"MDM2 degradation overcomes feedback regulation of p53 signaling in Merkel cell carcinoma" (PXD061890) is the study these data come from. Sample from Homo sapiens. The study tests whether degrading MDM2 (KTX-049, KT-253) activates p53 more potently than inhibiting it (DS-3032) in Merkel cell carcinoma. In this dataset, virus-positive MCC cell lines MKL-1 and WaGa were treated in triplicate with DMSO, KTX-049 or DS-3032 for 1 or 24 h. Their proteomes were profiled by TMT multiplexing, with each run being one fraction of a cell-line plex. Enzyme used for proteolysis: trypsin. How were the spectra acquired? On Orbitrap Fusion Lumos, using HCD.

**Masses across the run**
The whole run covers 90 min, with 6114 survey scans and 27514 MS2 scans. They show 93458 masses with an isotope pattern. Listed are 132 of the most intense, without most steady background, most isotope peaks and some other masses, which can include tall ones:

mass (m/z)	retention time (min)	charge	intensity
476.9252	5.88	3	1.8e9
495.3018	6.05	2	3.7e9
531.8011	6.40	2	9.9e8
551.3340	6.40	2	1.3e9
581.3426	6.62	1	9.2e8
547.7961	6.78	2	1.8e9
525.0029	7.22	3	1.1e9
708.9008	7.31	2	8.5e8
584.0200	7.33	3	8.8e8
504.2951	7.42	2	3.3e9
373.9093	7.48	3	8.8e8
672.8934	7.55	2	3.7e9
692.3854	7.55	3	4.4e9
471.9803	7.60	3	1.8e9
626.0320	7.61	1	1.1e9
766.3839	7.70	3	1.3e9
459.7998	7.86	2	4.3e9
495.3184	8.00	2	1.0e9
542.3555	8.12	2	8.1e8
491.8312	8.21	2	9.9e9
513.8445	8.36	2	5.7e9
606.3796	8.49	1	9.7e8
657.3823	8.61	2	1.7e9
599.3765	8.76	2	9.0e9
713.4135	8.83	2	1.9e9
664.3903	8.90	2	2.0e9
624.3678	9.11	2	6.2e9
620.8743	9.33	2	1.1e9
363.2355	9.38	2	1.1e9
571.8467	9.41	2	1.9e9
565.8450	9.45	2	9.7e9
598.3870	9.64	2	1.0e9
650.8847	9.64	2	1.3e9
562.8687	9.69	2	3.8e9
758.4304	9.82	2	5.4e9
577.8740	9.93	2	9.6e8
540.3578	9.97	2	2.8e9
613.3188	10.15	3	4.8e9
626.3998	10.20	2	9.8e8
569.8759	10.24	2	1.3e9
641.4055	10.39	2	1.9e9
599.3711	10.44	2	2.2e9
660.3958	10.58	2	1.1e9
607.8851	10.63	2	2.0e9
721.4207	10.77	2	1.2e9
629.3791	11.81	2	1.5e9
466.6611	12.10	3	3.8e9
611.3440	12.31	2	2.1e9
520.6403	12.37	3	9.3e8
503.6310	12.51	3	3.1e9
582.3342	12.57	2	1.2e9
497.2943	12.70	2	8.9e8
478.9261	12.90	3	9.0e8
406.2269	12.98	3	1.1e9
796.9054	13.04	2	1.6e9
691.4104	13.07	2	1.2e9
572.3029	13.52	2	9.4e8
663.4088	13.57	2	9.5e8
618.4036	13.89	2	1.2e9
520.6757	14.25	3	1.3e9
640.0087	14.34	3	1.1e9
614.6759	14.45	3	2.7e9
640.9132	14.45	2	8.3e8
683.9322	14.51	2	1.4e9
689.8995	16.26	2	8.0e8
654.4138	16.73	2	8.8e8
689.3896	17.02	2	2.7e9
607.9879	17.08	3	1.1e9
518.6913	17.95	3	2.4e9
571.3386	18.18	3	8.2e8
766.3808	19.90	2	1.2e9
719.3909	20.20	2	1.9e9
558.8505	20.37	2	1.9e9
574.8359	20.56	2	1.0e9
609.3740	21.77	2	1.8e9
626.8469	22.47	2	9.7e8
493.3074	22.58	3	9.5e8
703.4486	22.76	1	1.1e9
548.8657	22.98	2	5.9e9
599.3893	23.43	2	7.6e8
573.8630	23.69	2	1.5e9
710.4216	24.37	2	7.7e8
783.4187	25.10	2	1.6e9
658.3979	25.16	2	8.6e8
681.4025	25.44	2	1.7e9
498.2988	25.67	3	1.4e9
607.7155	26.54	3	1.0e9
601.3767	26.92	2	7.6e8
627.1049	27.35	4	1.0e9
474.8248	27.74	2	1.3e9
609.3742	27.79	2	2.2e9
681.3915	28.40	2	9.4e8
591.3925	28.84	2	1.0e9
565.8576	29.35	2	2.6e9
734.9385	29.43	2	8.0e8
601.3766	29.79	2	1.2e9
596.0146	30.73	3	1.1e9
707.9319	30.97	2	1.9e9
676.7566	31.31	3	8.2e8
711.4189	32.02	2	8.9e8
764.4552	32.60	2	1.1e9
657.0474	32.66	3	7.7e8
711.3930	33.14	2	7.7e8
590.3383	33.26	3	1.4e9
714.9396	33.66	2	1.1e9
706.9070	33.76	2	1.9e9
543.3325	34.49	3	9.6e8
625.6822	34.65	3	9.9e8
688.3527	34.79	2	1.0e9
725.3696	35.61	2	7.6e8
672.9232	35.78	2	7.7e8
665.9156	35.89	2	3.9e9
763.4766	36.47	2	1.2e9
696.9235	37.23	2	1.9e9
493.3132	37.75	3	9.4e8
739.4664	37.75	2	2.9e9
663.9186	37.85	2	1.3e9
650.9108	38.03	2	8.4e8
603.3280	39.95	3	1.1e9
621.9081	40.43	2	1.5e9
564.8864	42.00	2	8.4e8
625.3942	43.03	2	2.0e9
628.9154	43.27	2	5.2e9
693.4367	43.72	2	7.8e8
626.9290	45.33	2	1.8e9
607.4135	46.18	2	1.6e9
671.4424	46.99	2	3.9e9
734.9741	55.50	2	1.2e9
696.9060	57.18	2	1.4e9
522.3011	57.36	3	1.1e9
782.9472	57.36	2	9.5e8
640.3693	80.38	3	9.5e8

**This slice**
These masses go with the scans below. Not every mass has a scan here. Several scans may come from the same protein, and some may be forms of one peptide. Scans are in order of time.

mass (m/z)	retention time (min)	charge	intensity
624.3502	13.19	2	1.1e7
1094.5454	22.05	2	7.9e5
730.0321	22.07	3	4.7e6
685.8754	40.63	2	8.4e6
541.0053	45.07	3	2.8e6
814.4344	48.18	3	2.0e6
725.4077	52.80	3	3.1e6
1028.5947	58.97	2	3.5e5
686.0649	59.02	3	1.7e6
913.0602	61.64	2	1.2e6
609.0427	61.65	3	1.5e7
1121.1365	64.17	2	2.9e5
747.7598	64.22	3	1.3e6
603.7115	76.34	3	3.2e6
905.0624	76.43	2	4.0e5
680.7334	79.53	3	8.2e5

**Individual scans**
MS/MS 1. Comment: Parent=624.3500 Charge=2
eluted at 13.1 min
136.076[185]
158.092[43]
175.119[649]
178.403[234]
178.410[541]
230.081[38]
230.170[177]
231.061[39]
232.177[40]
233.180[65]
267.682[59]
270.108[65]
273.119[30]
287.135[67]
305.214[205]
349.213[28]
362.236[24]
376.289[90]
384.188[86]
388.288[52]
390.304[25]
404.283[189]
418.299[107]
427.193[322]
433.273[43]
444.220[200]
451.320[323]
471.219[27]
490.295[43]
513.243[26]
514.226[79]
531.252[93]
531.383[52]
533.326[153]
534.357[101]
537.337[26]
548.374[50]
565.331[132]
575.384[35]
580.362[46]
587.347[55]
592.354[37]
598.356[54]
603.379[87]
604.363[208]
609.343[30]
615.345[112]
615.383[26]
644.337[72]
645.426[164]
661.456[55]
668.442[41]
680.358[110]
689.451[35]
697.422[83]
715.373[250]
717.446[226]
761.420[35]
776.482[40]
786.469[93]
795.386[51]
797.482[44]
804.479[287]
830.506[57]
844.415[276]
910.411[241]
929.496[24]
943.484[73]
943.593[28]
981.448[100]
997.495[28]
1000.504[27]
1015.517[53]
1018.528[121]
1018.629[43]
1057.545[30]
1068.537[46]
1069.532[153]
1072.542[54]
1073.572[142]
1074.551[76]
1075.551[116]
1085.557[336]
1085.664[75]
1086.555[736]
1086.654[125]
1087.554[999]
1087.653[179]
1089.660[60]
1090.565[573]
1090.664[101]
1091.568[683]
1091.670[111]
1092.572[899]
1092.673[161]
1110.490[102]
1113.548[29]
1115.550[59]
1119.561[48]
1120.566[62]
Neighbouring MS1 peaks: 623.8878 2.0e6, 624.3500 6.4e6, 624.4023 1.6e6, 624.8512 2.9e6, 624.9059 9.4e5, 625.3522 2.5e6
Ions assigned:
  175.119 y1+ +R
  444.220 y4+ +PGD
  531.252 y5+ +S
  644.337 y6+ +L
  715.373 y7+ +A
  844.415 y8+ +E
  404.283 b1+ +(tmtpro)-V
  533.326 b2+ +E
  604.363 b3+ +A
  717.446 b4+ +L
  804.479 b5+ +S
  1073.572 b8+ +PGD
  158.092 y1-NH3+
  273.119 y2-NH3+
  427.193 y4-NH3+
  513.243 y5-H2O+
  514.226 y5-NH3+
  786.469 b5-H2O+
  376.289 a1+
  689.451 a4+
  776.482 a5+
  615.345 prec-H2O++
  270.108 int. PGD
  305.214 whole tag
Match: (tmtpro)-VEALSPGDR
Probability correct: 99%

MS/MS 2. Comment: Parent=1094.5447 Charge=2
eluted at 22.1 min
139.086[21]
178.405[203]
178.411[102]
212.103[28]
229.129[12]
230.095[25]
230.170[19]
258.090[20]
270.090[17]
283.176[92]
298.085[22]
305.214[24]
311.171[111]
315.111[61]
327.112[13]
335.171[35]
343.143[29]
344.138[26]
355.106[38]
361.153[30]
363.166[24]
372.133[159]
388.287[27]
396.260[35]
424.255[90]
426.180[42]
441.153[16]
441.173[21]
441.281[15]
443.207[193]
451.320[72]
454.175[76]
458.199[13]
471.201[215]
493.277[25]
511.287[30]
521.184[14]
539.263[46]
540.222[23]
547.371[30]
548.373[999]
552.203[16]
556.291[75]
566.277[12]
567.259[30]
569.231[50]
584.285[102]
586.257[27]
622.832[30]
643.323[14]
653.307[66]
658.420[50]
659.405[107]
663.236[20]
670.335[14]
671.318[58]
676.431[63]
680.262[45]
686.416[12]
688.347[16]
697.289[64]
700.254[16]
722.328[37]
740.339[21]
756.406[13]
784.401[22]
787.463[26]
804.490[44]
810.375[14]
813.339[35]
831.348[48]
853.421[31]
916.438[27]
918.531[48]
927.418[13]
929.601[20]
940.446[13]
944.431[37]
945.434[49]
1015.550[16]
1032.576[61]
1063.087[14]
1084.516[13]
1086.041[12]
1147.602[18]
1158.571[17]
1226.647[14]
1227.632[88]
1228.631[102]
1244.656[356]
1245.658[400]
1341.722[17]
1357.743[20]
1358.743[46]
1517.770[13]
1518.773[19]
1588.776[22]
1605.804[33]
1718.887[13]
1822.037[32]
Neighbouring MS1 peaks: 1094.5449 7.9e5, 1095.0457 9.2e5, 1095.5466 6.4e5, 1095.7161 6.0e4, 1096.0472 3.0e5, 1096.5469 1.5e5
Ions assigned:
  451.320 y1+ +K(tmtpro)
  548.373 y2+ +P
  676.431 y3+ +Q
  804.490 y4+ +Q
  918.531 y5+ +N
  1032.576 y6+ +N
  1147.602 y7+ +D
  1244.656 y8+ +P
  622.832 y8++
  1357.743 y9+ +I
  1517.770 y10+ +C(cam)
  258.090 b2+ +C(cam)P
  315.111 b3+ +G
  372.133 b4+ +G
  471.201 b5+ +V
  584.285 b6+ +L
  671.318 b7+ +S
  831.348 b8+ +C(cam)
  944.431 b9+ +I
  658.420 y3-H2O+
  659.405 y3-NH3+
  787.463 y4-NH3+
  1015.550 y6-NH3+
  1226.647 y8-H2O+
  1227.632 y8-NH3+
  566.277 b6-H2O+
  653.307 b7-H2O+
  813.339 b8-H2O+
  230.095 a2+
  344.138 a4+
  443.207 a5+
  556.291 a6+
  643.323 a7+
  916.438 a9+
  212.103 int. PGG
  311.171 int. PGGV
  343.143 int. LSC(cam)-H2O
  361.153 int. LSC(cam)
  424.255 int. PGGVL
  441.173 int. PDNN
  511.287 int. PGGVLS
  569.231 int. PDNNQ
  697.289 int. PDNNQQ
  305.214 whole tag
  1228.631 y8-NH3+ isotope
  1245.658 y8+ isotope
  1518.773 y10+ isotope
Match: C(cam)PGGVLSC(cam)IPDNNQQPK(tmtpro)
Probability correct: 99%

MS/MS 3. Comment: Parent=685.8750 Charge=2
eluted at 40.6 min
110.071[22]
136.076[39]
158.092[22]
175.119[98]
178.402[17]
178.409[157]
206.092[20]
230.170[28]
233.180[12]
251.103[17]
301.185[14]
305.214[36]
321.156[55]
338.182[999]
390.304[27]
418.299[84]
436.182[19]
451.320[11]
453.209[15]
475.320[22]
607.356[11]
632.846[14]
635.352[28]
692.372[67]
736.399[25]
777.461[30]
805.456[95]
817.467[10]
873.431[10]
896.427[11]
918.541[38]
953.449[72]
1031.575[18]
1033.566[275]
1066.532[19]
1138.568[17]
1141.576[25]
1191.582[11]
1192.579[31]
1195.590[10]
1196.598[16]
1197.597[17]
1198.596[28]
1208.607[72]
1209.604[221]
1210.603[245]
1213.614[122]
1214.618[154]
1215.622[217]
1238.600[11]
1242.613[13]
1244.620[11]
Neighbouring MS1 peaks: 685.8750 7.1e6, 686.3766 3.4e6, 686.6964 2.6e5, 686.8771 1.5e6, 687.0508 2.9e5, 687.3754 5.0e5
Ions assigned:
  175.119 y1+ +R
  338.182 y2+ +Y
  453.209 y3+ +D
  736.399 y6+ +GLL
  896.427 y7+ +C(cam)
  953.449 y8+ +G
  418.299 b1+ +(tmtpro)-L
  475.320 b2+ +G
  635.352 b3+ +C(cam)
  692.372 b4+ +G
  805.456 b5+ +L
  918.541 b6+ +L
  1033.566 b7+ +D
  158.092 y1-NH3+
  321.156 y2-NH3+
  436.182 y3-NH3+
  390.304 a1+
  607.356 a3+
  777.461 a5+
  136.076 Y immonium
  305.214 whole tag
Match: (tmtpro)-LGC(cam)GLLDYR
Probability correct: 99%

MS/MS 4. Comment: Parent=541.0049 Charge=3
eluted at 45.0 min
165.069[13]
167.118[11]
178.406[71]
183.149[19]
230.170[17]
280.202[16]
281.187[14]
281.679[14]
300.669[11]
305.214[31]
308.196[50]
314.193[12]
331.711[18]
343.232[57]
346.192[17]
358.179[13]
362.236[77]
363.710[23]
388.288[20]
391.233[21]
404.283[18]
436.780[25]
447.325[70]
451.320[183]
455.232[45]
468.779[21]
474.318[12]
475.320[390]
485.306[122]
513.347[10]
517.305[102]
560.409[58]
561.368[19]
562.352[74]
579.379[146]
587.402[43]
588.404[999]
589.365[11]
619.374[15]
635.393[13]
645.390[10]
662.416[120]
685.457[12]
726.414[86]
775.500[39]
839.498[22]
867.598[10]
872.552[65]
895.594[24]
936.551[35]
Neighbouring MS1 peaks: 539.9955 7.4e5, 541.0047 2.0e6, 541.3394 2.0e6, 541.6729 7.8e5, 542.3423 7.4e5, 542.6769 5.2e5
Ions assigned:
  451.320 y1+ +K(tmtpro)
  579.379 y2+ +Q
  726.414 y3+ +M(ox)
  363.710 y3++
  839.498 y4+ +L
  936.551 y5+ +P
  468.779 y5++
  517.305 y6++ +P
  362.236 b1+ +(tmtpro)-G
  475.320 b2+ +I
  588.404 b3+ +L
  685.457 b4+ +P
  895.594 b6+ +PL
  561.368 y2-H2O+
  562.352 y2-NH3+
  281.679 y2-NH3++
  662.416 y3-CH4SO+
  331.711 y3-CH4SO++
  775.500 y4-CH4SO+
  872.552 y5-CH4SO+
  436.780 y5-CH4SO++
  485.306 y6-CH4SO++
  447.325 a2+
  560.409 a3+
  867.598 a6+
  308.196 int. LPP
  358.179 int. PLM(ox)
  455.232 int. PPLM(ox)
  305.214 whole tag
Match: (tmtpro)-GILPPLM(ox)QK(tmtpro)
Probability correct: 99%

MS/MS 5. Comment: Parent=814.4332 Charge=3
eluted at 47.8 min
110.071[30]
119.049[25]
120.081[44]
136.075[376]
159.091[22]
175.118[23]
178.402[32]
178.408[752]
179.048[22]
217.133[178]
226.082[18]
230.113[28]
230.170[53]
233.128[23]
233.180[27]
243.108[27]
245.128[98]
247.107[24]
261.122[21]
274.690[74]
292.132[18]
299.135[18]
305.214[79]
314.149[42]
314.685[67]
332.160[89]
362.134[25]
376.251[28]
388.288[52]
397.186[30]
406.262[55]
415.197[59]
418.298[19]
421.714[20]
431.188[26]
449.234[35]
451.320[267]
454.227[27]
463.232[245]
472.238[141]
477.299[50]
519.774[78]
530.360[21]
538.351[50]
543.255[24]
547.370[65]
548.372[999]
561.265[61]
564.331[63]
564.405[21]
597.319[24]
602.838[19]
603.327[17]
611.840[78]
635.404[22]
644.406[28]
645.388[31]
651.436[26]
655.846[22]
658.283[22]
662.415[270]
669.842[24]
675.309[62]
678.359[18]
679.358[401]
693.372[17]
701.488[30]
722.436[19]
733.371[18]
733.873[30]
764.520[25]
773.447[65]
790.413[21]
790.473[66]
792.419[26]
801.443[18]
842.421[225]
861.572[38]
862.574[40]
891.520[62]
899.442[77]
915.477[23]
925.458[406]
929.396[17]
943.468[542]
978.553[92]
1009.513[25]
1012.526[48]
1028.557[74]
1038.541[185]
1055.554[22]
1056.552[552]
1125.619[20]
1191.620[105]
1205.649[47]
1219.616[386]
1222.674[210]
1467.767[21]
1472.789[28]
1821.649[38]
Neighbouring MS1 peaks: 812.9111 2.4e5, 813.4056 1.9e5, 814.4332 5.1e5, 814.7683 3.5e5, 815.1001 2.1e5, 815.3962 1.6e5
Ions assigned:
  451.320 y1+ +K(tmtpro)
  548.372 y2+ +P
  274.690 y2++
  662.415 y3+ +N
  790.473 y4+ +Q
  891.520 y5+ +T
  978.553 y6+ +S
  1125.619 y7+ +F
  1222.674 y8+ +P
  611.840 y8++
  693.372 y9++ +Y
  406.262 b1+ +(tmtpro)-T
  477.299 b2+ +A
  564.331 b3+ +S
  679.358 b4+ +D
  842.421 b5+ +Y
  943.468 b6+ +T
  1056.552 b7+ +L
  1219.616 b8+ +Y
  530.360 y2-H2O+
  644.406 y3-H2O+
  645.388 y3-NH3+
  773.447 y4-NH3+
  1205.649 y8-NH3+
  602.838 y8-H2O++
  603.327 y8-NH3++
  1009.513 y15-H2O++
  925.458 b6-H2O+
  1038.541 b7-H2O+
  915.477 a6+
  1028.557 a7+
  1191.620 a8+
  217.133 int. PF-CO
  230.113 int. TQ
  233.128 int. YP-CO
  243.108 int. QN
  245.128 int. PF
  261.122 int. YP
  314.149 int. PFS-H2O
  332.160 int. PFS
  431.188 int. STQN
  561.265 int. PFSTQ
  675.309 int. PFSTQN
  120.081 F immonium
  136.075 Y immonium
  305.214 whole tag
Match: (tmtpro)-TASDYTLYPFSTQNPK(tmtpro)
Probability correct: 99%

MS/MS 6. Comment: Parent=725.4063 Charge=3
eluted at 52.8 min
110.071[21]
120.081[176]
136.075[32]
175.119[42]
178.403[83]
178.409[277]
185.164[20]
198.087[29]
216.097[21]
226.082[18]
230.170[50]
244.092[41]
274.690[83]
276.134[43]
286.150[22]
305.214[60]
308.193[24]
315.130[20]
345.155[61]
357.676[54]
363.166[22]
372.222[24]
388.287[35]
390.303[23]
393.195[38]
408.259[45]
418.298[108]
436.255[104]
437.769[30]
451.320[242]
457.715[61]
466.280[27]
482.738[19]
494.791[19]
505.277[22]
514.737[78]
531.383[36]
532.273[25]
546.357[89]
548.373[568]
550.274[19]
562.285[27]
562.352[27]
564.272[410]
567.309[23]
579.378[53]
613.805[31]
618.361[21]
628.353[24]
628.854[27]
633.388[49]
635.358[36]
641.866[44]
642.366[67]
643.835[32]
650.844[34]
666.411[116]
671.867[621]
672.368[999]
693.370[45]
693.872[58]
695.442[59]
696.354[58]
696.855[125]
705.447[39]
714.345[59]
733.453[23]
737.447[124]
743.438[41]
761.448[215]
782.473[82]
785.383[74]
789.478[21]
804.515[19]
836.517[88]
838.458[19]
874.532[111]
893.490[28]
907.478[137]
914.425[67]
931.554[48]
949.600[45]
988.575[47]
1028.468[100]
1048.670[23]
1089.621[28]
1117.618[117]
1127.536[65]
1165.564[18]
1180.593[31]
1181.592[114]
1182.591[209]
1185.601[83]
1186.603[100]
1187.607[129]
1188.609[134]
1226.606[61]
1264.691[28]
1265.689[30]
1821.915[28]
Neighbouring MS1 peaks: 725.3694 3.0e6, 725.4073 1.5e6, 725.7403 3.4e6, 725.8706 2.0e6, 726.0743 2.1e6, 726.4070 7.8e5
Ions assigned:
  451.320 y1+ +K(tmtpro)
  548.373 y2+ +P
  274.690 y2++
  695.442 y3+ +F
  782.473 y4+ +S
  650.844 y9++
  418.298 b1+ +(tmtpro)-I
  546.357 b2+ +Q
  633.388 b3+ +S
  761.448 b4+ +Q
  874.532 b5+ +I
  931.554 b6+ +G
  988.575 b7+ +G
  1117.618 b8+ +E
  1264.691 b9+ +F
  743.438 b4-H2O+
  390.303 a1+
  733.453 a4+
  1089.621 a8+
  226.082 int. GGE-H2O
  244.092 int. GGE
  345.155 int. FQS-H2O
  363.166 int. FQS
  120.081 F immonium
  305.214 whole tag
  1265.689 b9+ isotope
Match: (tmtpro)-IQSQIGGEFQSFPK(tmtpro)
Probability correct: 50%
Runners-up: (tmtpro)-LQSQIGGEFQSFPK(tmtpro) 50%
I/L variants: identical fragment masses.

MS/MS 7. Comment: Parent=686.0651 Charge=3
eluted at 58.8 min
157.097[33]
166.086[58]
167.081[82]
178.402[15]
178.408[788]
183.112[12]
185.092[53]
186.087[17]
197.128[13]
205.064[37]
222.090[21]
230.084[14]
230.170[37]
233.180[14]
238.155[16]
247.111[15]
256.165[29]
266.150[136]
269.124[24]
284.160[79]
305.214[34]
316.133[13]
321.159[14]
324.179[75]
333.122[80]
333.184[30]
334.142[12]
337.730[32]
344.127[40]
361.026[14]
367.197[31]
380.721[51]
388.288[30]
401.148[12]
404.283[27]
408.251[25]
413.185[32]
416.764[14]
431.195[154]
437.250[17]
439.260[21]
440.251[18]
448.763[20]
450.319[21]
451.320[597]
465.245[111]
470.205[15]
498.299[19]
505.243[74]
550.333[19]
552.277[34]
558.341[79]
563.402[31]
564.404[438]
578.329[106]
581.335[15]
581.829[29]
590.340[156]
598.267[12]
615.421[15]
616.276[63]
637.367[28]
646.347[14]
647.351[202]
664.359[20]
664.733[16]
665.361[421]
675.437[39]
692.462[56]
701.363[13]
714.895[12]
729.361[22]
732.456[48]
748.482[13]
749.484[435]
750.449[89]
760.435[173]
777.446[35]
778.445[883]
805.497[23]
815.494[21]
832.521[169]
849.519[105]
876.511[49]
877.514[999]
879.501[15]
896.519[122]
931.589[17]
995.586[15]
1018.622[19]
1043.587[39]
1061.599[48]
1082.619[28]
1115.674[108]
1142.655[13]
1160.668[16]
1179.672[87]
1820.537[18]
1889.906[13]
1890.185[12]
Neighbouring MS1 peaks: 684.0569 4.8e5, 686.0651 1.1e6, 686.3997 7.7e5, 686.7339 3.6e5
Ions assigned:
  451.320 y1+ +K(tmtpro)
  564.404 y2+ +L
  692.462 y3+ +Q
  749.484 y4+ +G
  896.519 y5+ +M(ox)
  448.763 y5++
  995.586 y6+ +V
  498.299 y6++
  1082.619 y7+ +S
  1179.672 y8+ +P
  590.340 y8++
  465.245 b1+ +(tmtpro)-C(cam)
  578.329 b2+ +L
  665.361 b3+ +S
  778.445 b4+ +L
  877.514 b5+ +V
  1061.599 b7+ +PS
  1160.668 b8+ +V
  675.437 y3-NH3+
  732.456 y4-NH3+
  832.521 y5-CH4SO+
  879.501 y5-NH3+
  416.764 y5-CH4SO++
  440.251 y5-NH3++
  931.589 y6-CH4SO+
  1018.622 y7-CH4SO+
  1115.674 y8-CH4SO+
  558.341 y8-CH4SO++
  581.335 y8-H2O++
  581.829 y8-NH3++
  647.351 b3-H2O+
  760.435 b4-H2O+
  1043.587 b7-H2O+
  1142.655 b8-H2O+
  437.250 a1+
  550.333 a2+
  637.367 a3+
  750.449 a4+
  849.519 a5+
  664.733 prec-CH4SO+++
  157.097 int. PS-CO
  167.081 int. PS-H2O
  185.092 int. PS
  186.087 int. GQ
  197.128 int. VP
  205.064 int. M(ox)G
  247.111 int. VM(ox)
  266.150 int. VPS-H2O
  284.160 int. VPS
  316.133 int. SVM(ox)-H2O
  333.122 int. M(ox)GQ
  334.142 int. SVM(ox)
  431.195 int. PSVM(ox)
  616.276 int. PSVM(ox)GQ
  305.214 whole tag
Match: (tmtpro)-C(cam)LSLVPSVM(ox)GQLK(tmtpro)
Probability correct: 99%

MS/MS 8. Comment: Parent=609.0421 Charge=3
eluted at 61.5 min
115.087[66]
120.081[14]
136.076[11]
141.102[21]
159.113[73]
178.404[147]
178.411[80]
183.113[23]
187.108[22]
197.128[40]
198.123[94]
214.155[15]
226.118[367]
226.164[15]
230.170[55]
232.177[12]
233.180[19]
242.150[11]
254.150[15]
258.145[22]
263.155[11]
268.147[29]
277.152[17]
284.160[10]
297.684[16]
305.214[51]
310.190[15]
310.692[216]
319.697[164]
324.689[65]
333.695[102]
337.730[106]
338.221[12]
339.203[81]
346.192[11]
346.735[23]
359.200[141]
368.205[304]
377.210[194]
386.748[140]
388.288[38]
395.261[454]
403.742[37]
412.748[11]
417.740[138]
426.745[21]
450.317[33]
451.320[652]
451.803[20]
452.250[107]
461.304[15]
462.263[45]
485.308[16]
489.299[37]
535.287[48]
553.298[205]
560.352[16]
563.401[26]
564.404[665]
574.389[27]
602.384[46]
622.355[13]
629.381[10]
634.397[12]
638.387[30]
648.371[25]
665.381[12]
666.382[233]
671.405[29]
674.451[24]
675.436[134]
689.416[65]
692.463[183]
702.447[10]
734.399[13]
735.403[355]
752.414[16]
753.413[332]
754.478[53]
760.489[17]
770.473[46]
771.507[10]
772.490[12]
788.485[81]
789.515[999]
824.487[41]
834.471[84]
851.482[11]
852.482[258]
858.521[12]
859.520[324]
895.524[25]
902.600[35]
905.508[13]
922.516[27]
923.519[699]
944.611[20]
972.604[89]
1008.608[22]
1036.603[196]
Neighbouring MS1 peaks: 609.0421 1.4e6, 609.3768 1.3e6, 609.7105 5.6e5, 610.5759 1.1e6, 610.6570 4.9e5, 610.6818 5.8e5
Ions assigned:
  451.320 y1+ +K(tmtpro)
  226.164 y1++
  564.404 y2+ +L
  692.463 y3+ +Q
  346.735 y3++
  789.515 y4+ +P
  395.261 y4++
  902.600 y5+ +L
  451.803 y5++
  452.250 b1+ +(tmtpro)-M(ox)
  553.298 b2+ +T
  666.382 b3+ +I
  753.413 b4+ +S
  852.482 b5+ +V
  923.519 b6+ +A
  1036.603 b7+ +L
  674.451 y3-H2O+
  675.436 y3-NH3+
  338.221 y3-NH3++
  771.507 y4-H2O+
  772.490 y4-NH3+
  386.748 y4-NH3++
  489.299 b2-CH4SO+
  535.287 b2-H2O+
  602.384 b3-CH4SO+
  648.371 b3-H2O+
  689.416 b4-CH4SO+
  735.403 b4-H2O+
  788.485 b5-CH4SO+
  834.471 b5-H2O+
  859.520 b6-CH4SO+
  905.508 b6-H2O+
  972.604 b7-CH4SO+
  638.387 a3+
  824.487 a5+
  895.524 a6+
  1008.608 a7+
  159.113 int. SV-CO
  187.108 int. SV
  198.123 int. PQ-CO
  214.155 int. QL-CO
  226.118 int. PQ
  242.150 int. QL
  258.145 int. SVA
  339.203 int. LPQ
  305.214 whole tag
Match: (tmtpro)-M(ox)TISVALPQLK(tmtpro)
Probability correct: 99%

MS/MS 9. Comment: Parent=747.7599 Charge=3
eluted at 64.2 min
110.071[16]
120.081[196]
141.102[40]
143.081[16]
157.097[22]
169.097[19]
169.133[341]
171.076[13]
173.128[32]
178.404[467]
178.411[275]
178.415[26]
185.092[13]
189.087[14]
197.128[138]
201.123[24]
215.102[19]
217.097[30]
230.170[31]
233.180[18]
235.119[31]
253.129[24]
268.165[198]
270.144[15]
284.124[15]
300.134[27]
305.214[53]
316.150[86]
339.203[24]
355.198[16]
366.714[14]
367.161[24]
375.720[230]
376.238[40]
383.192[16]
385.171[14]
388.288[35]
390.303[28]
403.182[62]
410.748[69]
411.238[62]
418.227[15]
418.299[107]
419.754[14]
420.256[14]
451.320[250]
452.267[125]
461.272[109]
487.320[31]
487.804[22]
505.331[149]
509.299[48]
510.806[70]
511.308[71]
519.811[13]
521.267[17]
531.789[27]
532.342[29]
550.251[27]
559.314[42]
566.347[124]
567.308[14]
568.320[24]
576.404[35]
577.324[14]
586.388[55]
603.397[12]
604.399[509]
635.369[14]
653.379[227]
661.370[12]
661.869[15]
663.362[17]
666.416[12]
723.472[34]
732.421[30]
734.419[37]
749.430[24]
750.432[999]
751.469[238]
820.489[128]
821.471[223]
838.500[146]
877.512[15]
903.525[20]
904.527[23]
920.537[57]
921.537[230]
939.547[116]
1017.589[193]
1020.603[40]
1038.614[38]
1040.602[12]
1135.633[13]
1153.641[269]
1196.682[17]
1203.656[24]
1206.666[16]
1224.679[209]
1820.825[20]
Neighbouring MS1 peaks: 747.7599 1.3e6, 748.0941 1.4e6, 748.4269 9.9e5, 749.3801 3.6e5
Ions assigned:
  451.320 y1+ +K(tmtpro)
  566.347 y2+ +D
  653.379 y3+ +S
  750.432 y4+ +P
  375.720 y4++
  821.471 y5+ +A
  411.238 y5++
  920.537 y6+ +V
  1017.589 y7+ +P
  509.299 y7++
  1203.656 y9+ +DA
  418.299 b1+ +(tmtpro)-L
  505.331 b2+ +S
  604.399 b3+ +V
  751.469 b4+ +F
  838.500 b5+ +S
  939.547 b6+ +T
  1038.614 b7+ +V
  1153.641 b8+ +D
  1224.679 b9+ +A
  635.369 y3-H2O+
  732.421 y4-H2O+
  366.714 y4-H2O++
  487.320 b2-H2O+
  586.388 b3-H2O+
  820.489 b5-H2O+
  921.537 b6-H2O+
  1020.603 b7-H2O+
  1135.633 b8-H2O+
  1206.666 b9-H2O+
  390.303 a1+
  576.404 a3+
  723.472 a4+
  1196.682 a9+
  141.102 int. AP-CO
  157.097 int. PS-CO
  169.097 int. AP
  169.133 int. PV-CO
  171.076 int. ST-H2O
  173.128 int. TV-CO
  185.092 int. PS
  189.087 int. ST
  197.128 int. PV
  201.123 int. TV
  215.102 int. VD
  268.165 int. APV
  284.124 int. DAP
  316.150 int. TVD
  339.203 int. APVA
  355.198 int. VAPS
  383.192 int. VDAP
  403.182 int. STVD
  120.081 F immonium
  305.214 whole tag
Match: (tmtpro)-LSVFSTVDAPVAPSDK(tmtpro)
Probability correct: 99%

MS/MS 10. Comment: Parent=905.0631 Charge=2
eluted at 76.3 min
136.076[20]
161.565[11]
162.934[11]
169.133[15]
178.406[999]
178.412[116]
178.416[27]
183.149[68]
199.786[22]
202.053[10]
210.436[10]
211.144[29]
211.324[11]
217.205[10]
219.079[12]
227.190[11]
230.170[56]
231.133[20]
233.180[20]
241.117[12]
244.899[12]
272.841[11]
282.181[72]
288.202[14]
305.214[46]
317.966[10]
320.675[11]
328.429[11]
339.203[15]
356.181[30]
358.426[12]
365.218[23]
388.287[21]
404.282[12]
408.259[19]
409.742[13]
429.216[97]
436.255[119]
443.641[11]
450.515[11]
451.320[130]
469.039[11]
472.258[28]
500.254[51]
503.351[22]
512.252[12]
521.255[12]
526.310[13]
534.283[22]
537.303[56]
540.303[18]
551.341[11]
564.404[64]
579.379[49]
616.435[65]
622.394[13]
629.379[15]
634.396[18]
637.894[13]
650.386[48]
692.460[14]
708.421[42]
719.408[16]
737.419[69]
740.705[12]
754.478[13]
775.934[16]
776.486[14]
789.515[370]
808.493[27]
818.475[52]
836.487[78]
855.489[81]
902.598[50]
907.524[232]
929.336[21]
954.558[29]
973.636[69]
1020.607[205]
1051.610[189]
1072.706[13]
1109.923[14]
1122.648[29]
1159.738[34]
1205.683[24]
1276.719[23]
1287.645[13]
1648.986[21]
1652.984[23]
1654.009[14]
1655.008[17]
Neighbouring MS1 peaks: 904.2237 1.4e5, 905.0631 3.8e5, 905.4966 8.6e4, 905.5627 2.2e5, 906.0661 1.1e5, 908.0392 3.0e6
Against scan 8, the neutral mass is about 15.99 Da lighter. Recurring here: scan 8's y1+, y2+, y3+, y4+ and y5+. Moved by the same mass: that scan's b1+ to 436.255, b2+ to 537.303, b3+ to 650.386, b4+ to 737.419, b5+ to 836.487.
Ions assigned:
  451.320 y1+ +K(tmtpro)
  564.404 y2+ +L
  692.460 y3+ +Q
  789.515 y4+ +P
  902.598 y5+ +L
  973.636 y6+ +A
  1072.706 y7+ +V
  1159.738 y8+ +S
  436.255 b1+ +(tmtpro)-M
  537.303 b2+ +T
  650.386 b3+ +I
  737.419 b4+ +S
  836.487 b5+ +V
  907.524 b6+ +A
  1020.607 b7+ +L
  719.408 b4-H2O+
  818.475 b5-H2O+
  408.259 a1+
  622.394 a3+
  808.493 a5+
  282.181 int. ALP
  339.203 int. LPQ
  305.214 whole tag
Match: (tmtpro)-MTISVALPQLK(tmtpro)
Probability correct: 99%

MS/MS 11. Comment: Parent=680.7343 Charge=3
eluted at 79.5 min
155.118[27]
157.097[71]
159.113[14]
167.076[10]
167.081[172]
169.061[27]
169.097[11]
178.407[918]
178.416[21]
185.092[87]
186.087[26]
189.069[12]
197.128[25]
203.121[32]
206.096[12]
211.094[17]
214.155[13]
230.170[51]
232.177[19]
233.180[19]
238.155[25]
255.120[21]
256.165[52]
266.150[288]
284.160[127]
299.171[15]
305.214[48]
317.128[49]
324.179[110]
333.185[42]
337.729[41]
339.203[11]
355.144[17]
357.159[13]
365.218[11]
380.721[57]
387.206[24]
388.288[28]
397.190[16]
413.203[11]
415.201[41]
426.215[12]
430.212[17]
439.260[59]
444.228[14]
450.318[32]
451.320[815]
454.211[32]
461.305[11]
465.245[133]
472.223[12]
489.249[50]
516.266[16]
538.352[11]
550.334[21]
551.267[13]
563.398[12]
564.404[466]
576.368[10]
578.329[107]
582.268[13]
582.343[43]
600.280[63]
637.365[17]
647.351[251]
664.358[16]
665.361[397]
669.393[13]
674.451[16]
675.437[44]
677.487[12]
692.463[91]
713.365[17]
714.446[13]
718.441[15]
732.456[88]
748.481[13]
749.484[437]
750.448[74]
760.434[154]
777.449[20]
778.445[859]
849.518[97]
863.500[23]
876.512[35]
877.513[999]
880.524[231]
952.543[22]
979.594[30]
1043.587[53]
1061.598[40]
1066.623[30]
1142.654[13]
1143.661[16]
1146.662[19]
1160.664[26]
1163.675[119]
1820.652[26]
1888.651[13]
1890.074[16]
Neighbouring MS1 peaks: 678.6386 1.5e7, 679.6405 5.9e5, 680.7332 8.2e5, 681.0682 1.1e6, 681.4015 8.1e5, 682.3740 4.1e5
Compared with scan 7, this peptide measures about 15.99 Da lighter. Shared peaks include scan 7's b4+, b5+, b7+, b8+, y1+, y2+, y3+ and y4+. Moved by the same mass, divided by the ion's charge: scan 7's y5+ to 880.524, y6+ to 979.594, y7+ to 1066.623, y8+ to 1163.675, y8++ to 582.343.
Ions assigned:
  451.320 y1+ +K(tmtpro)
  564.404 y2+ +L
  692.463 y3+ +Q
  749.484 y4+ +G
  880.524 y5+ +M
  979.594 y6+ +V
  1066.623 y7+ +S
  1163.675 y8+ +P
  582.343 y8++
  465.245 b1+ +(tmtpro)-C(cam)
  578.329 b2+ +L
  665.361 b3+ +S
  778.445 b4+ +L
  877.513 b5+ +V
  1061.598 b7+ +PS
  1160.664 b8+ +V
  674.451 y3-H2O+
  675.437 y3-NH3+
  732.456 y4-NH3+
  863.500 y5-NH3+
  647.351 b3-H2O+
  760.434 b4-H2O+
  1043.587 b7-H2O+
  1142.654 b8-H2O+
  550.334 a2+
  637.365 a3+
  750.448 a4+
  849.518 a5+
  157.097 int. PS-CO
  167.081 int. PS-H2O
  185.092 int. PS
  186.087 int. GQ
  189.069 int. MG
  197.128 int. VP
  266.150 int. VPS-H2O
  284.160 int. VPS
  299.171 int. GQL
  317.128 int. MGQ
  415.201 int. PSVM
  430.212 int. MGQL
  472.223 int. PSVMG
  600.280 int. PSVMGQ
  305.214 whole tag
  1143.661 b8-H2O+ isotope
Match: (tmtpro)-C(cam)LSLVPSVMGQLK(tmtpro)
Probability correct: 99%

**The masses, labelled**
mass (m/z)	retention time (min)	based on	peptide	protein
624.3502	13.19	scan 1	(tmtpro)-VEALSPGDR	PITRM1
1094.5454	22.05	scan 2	C(cam)PGGVLSC(cam)IPDNNQQPK(tmtpro)	AKAP17A
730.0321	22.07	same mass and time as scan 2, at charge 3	C(cam)PGGVLSC(cam)IPDNNQQPK(tmtpro)	AKAP17A
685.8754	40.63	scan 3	(tmtpro)-LGC(cam)GLLDYR	PITRM1
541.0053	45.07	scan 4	(tmtpro)-GILPPLM(ox)QK(tmtpro)	SLC25A51 (or a close relative)
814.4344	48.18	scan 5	(tmtpro)-TASDYTLYPFSTQNPK(tmtpro)	PITRM1
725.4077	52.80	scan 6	(tmtpro)-IQSQIGGEFQSFPK(tmtpro) (I or L uncertain)	SLC25A51 (or a close relative)
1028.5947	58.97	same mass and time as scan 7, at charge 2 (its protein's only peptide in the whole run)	(tmtpro)-C(cam)LSLVPSVM(ox)GQLK(tmtpro)	THAP12 (rests on one peptide)
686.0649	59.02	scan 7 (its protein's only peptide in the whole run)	(tmtpro)-C(cam)LSLVPSVM(ox)GQLK(tmtpro)	THAP12 (rests on one peptide)
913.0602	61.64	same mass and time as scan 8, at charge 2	(tmtpro)-M(ox)TISVALPQLK(tmtpro)	AKAP17A
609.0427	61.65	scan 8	(tmtpro)-M(ox)TISVALPQLK(tmtpro)	AKAP17A
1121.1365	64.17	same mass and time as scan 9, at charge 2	(tmtpro)-LSVFSTVDAPVAPSDK(tmtpro)	PITRM1
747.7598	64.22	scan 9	(tmtpro)-LSVFSTVDAPVAPSDK(tmtpro)	PITRM1
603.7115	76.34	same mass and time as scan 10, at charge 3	(tmtpro)-MTISVALPQLK(tmtpro)	AKAP17A
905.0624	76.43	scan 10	(tmtpro)-MTISVALPQLK(tmtpro)	AKAP17A
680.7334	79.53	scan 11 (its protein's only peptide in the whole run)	(tmtpro)-C(cam)LSLVPSVMGQLK(tmtpro)	THAP12 (rests on one peptide)

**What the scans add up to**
- Scans 1, 3, 5 and 9: 4 peptides of Presequence protease, mitochondrial (PITRM1, Q5JRX3). These scans cover residues 139-154, 526-534, 625-633 and 957-972 of its 1037 residues.
- Scans 2, 8 and 10: 2 peptides of A-kinase anchor protein 17A (AKAP17A, Q02040). These scans cover residues 30-40 and 542-558 of its 695 residues.
- Scans 4 and 6: 2 peptides of Mitochondrial nicotinamide adenine dinucleotide transporter SLC25A51 (SLC25A51, Q9H1U9). These scans cover residues 83-91 and 239-252 of its 297 residues. Each could also come from a close relative.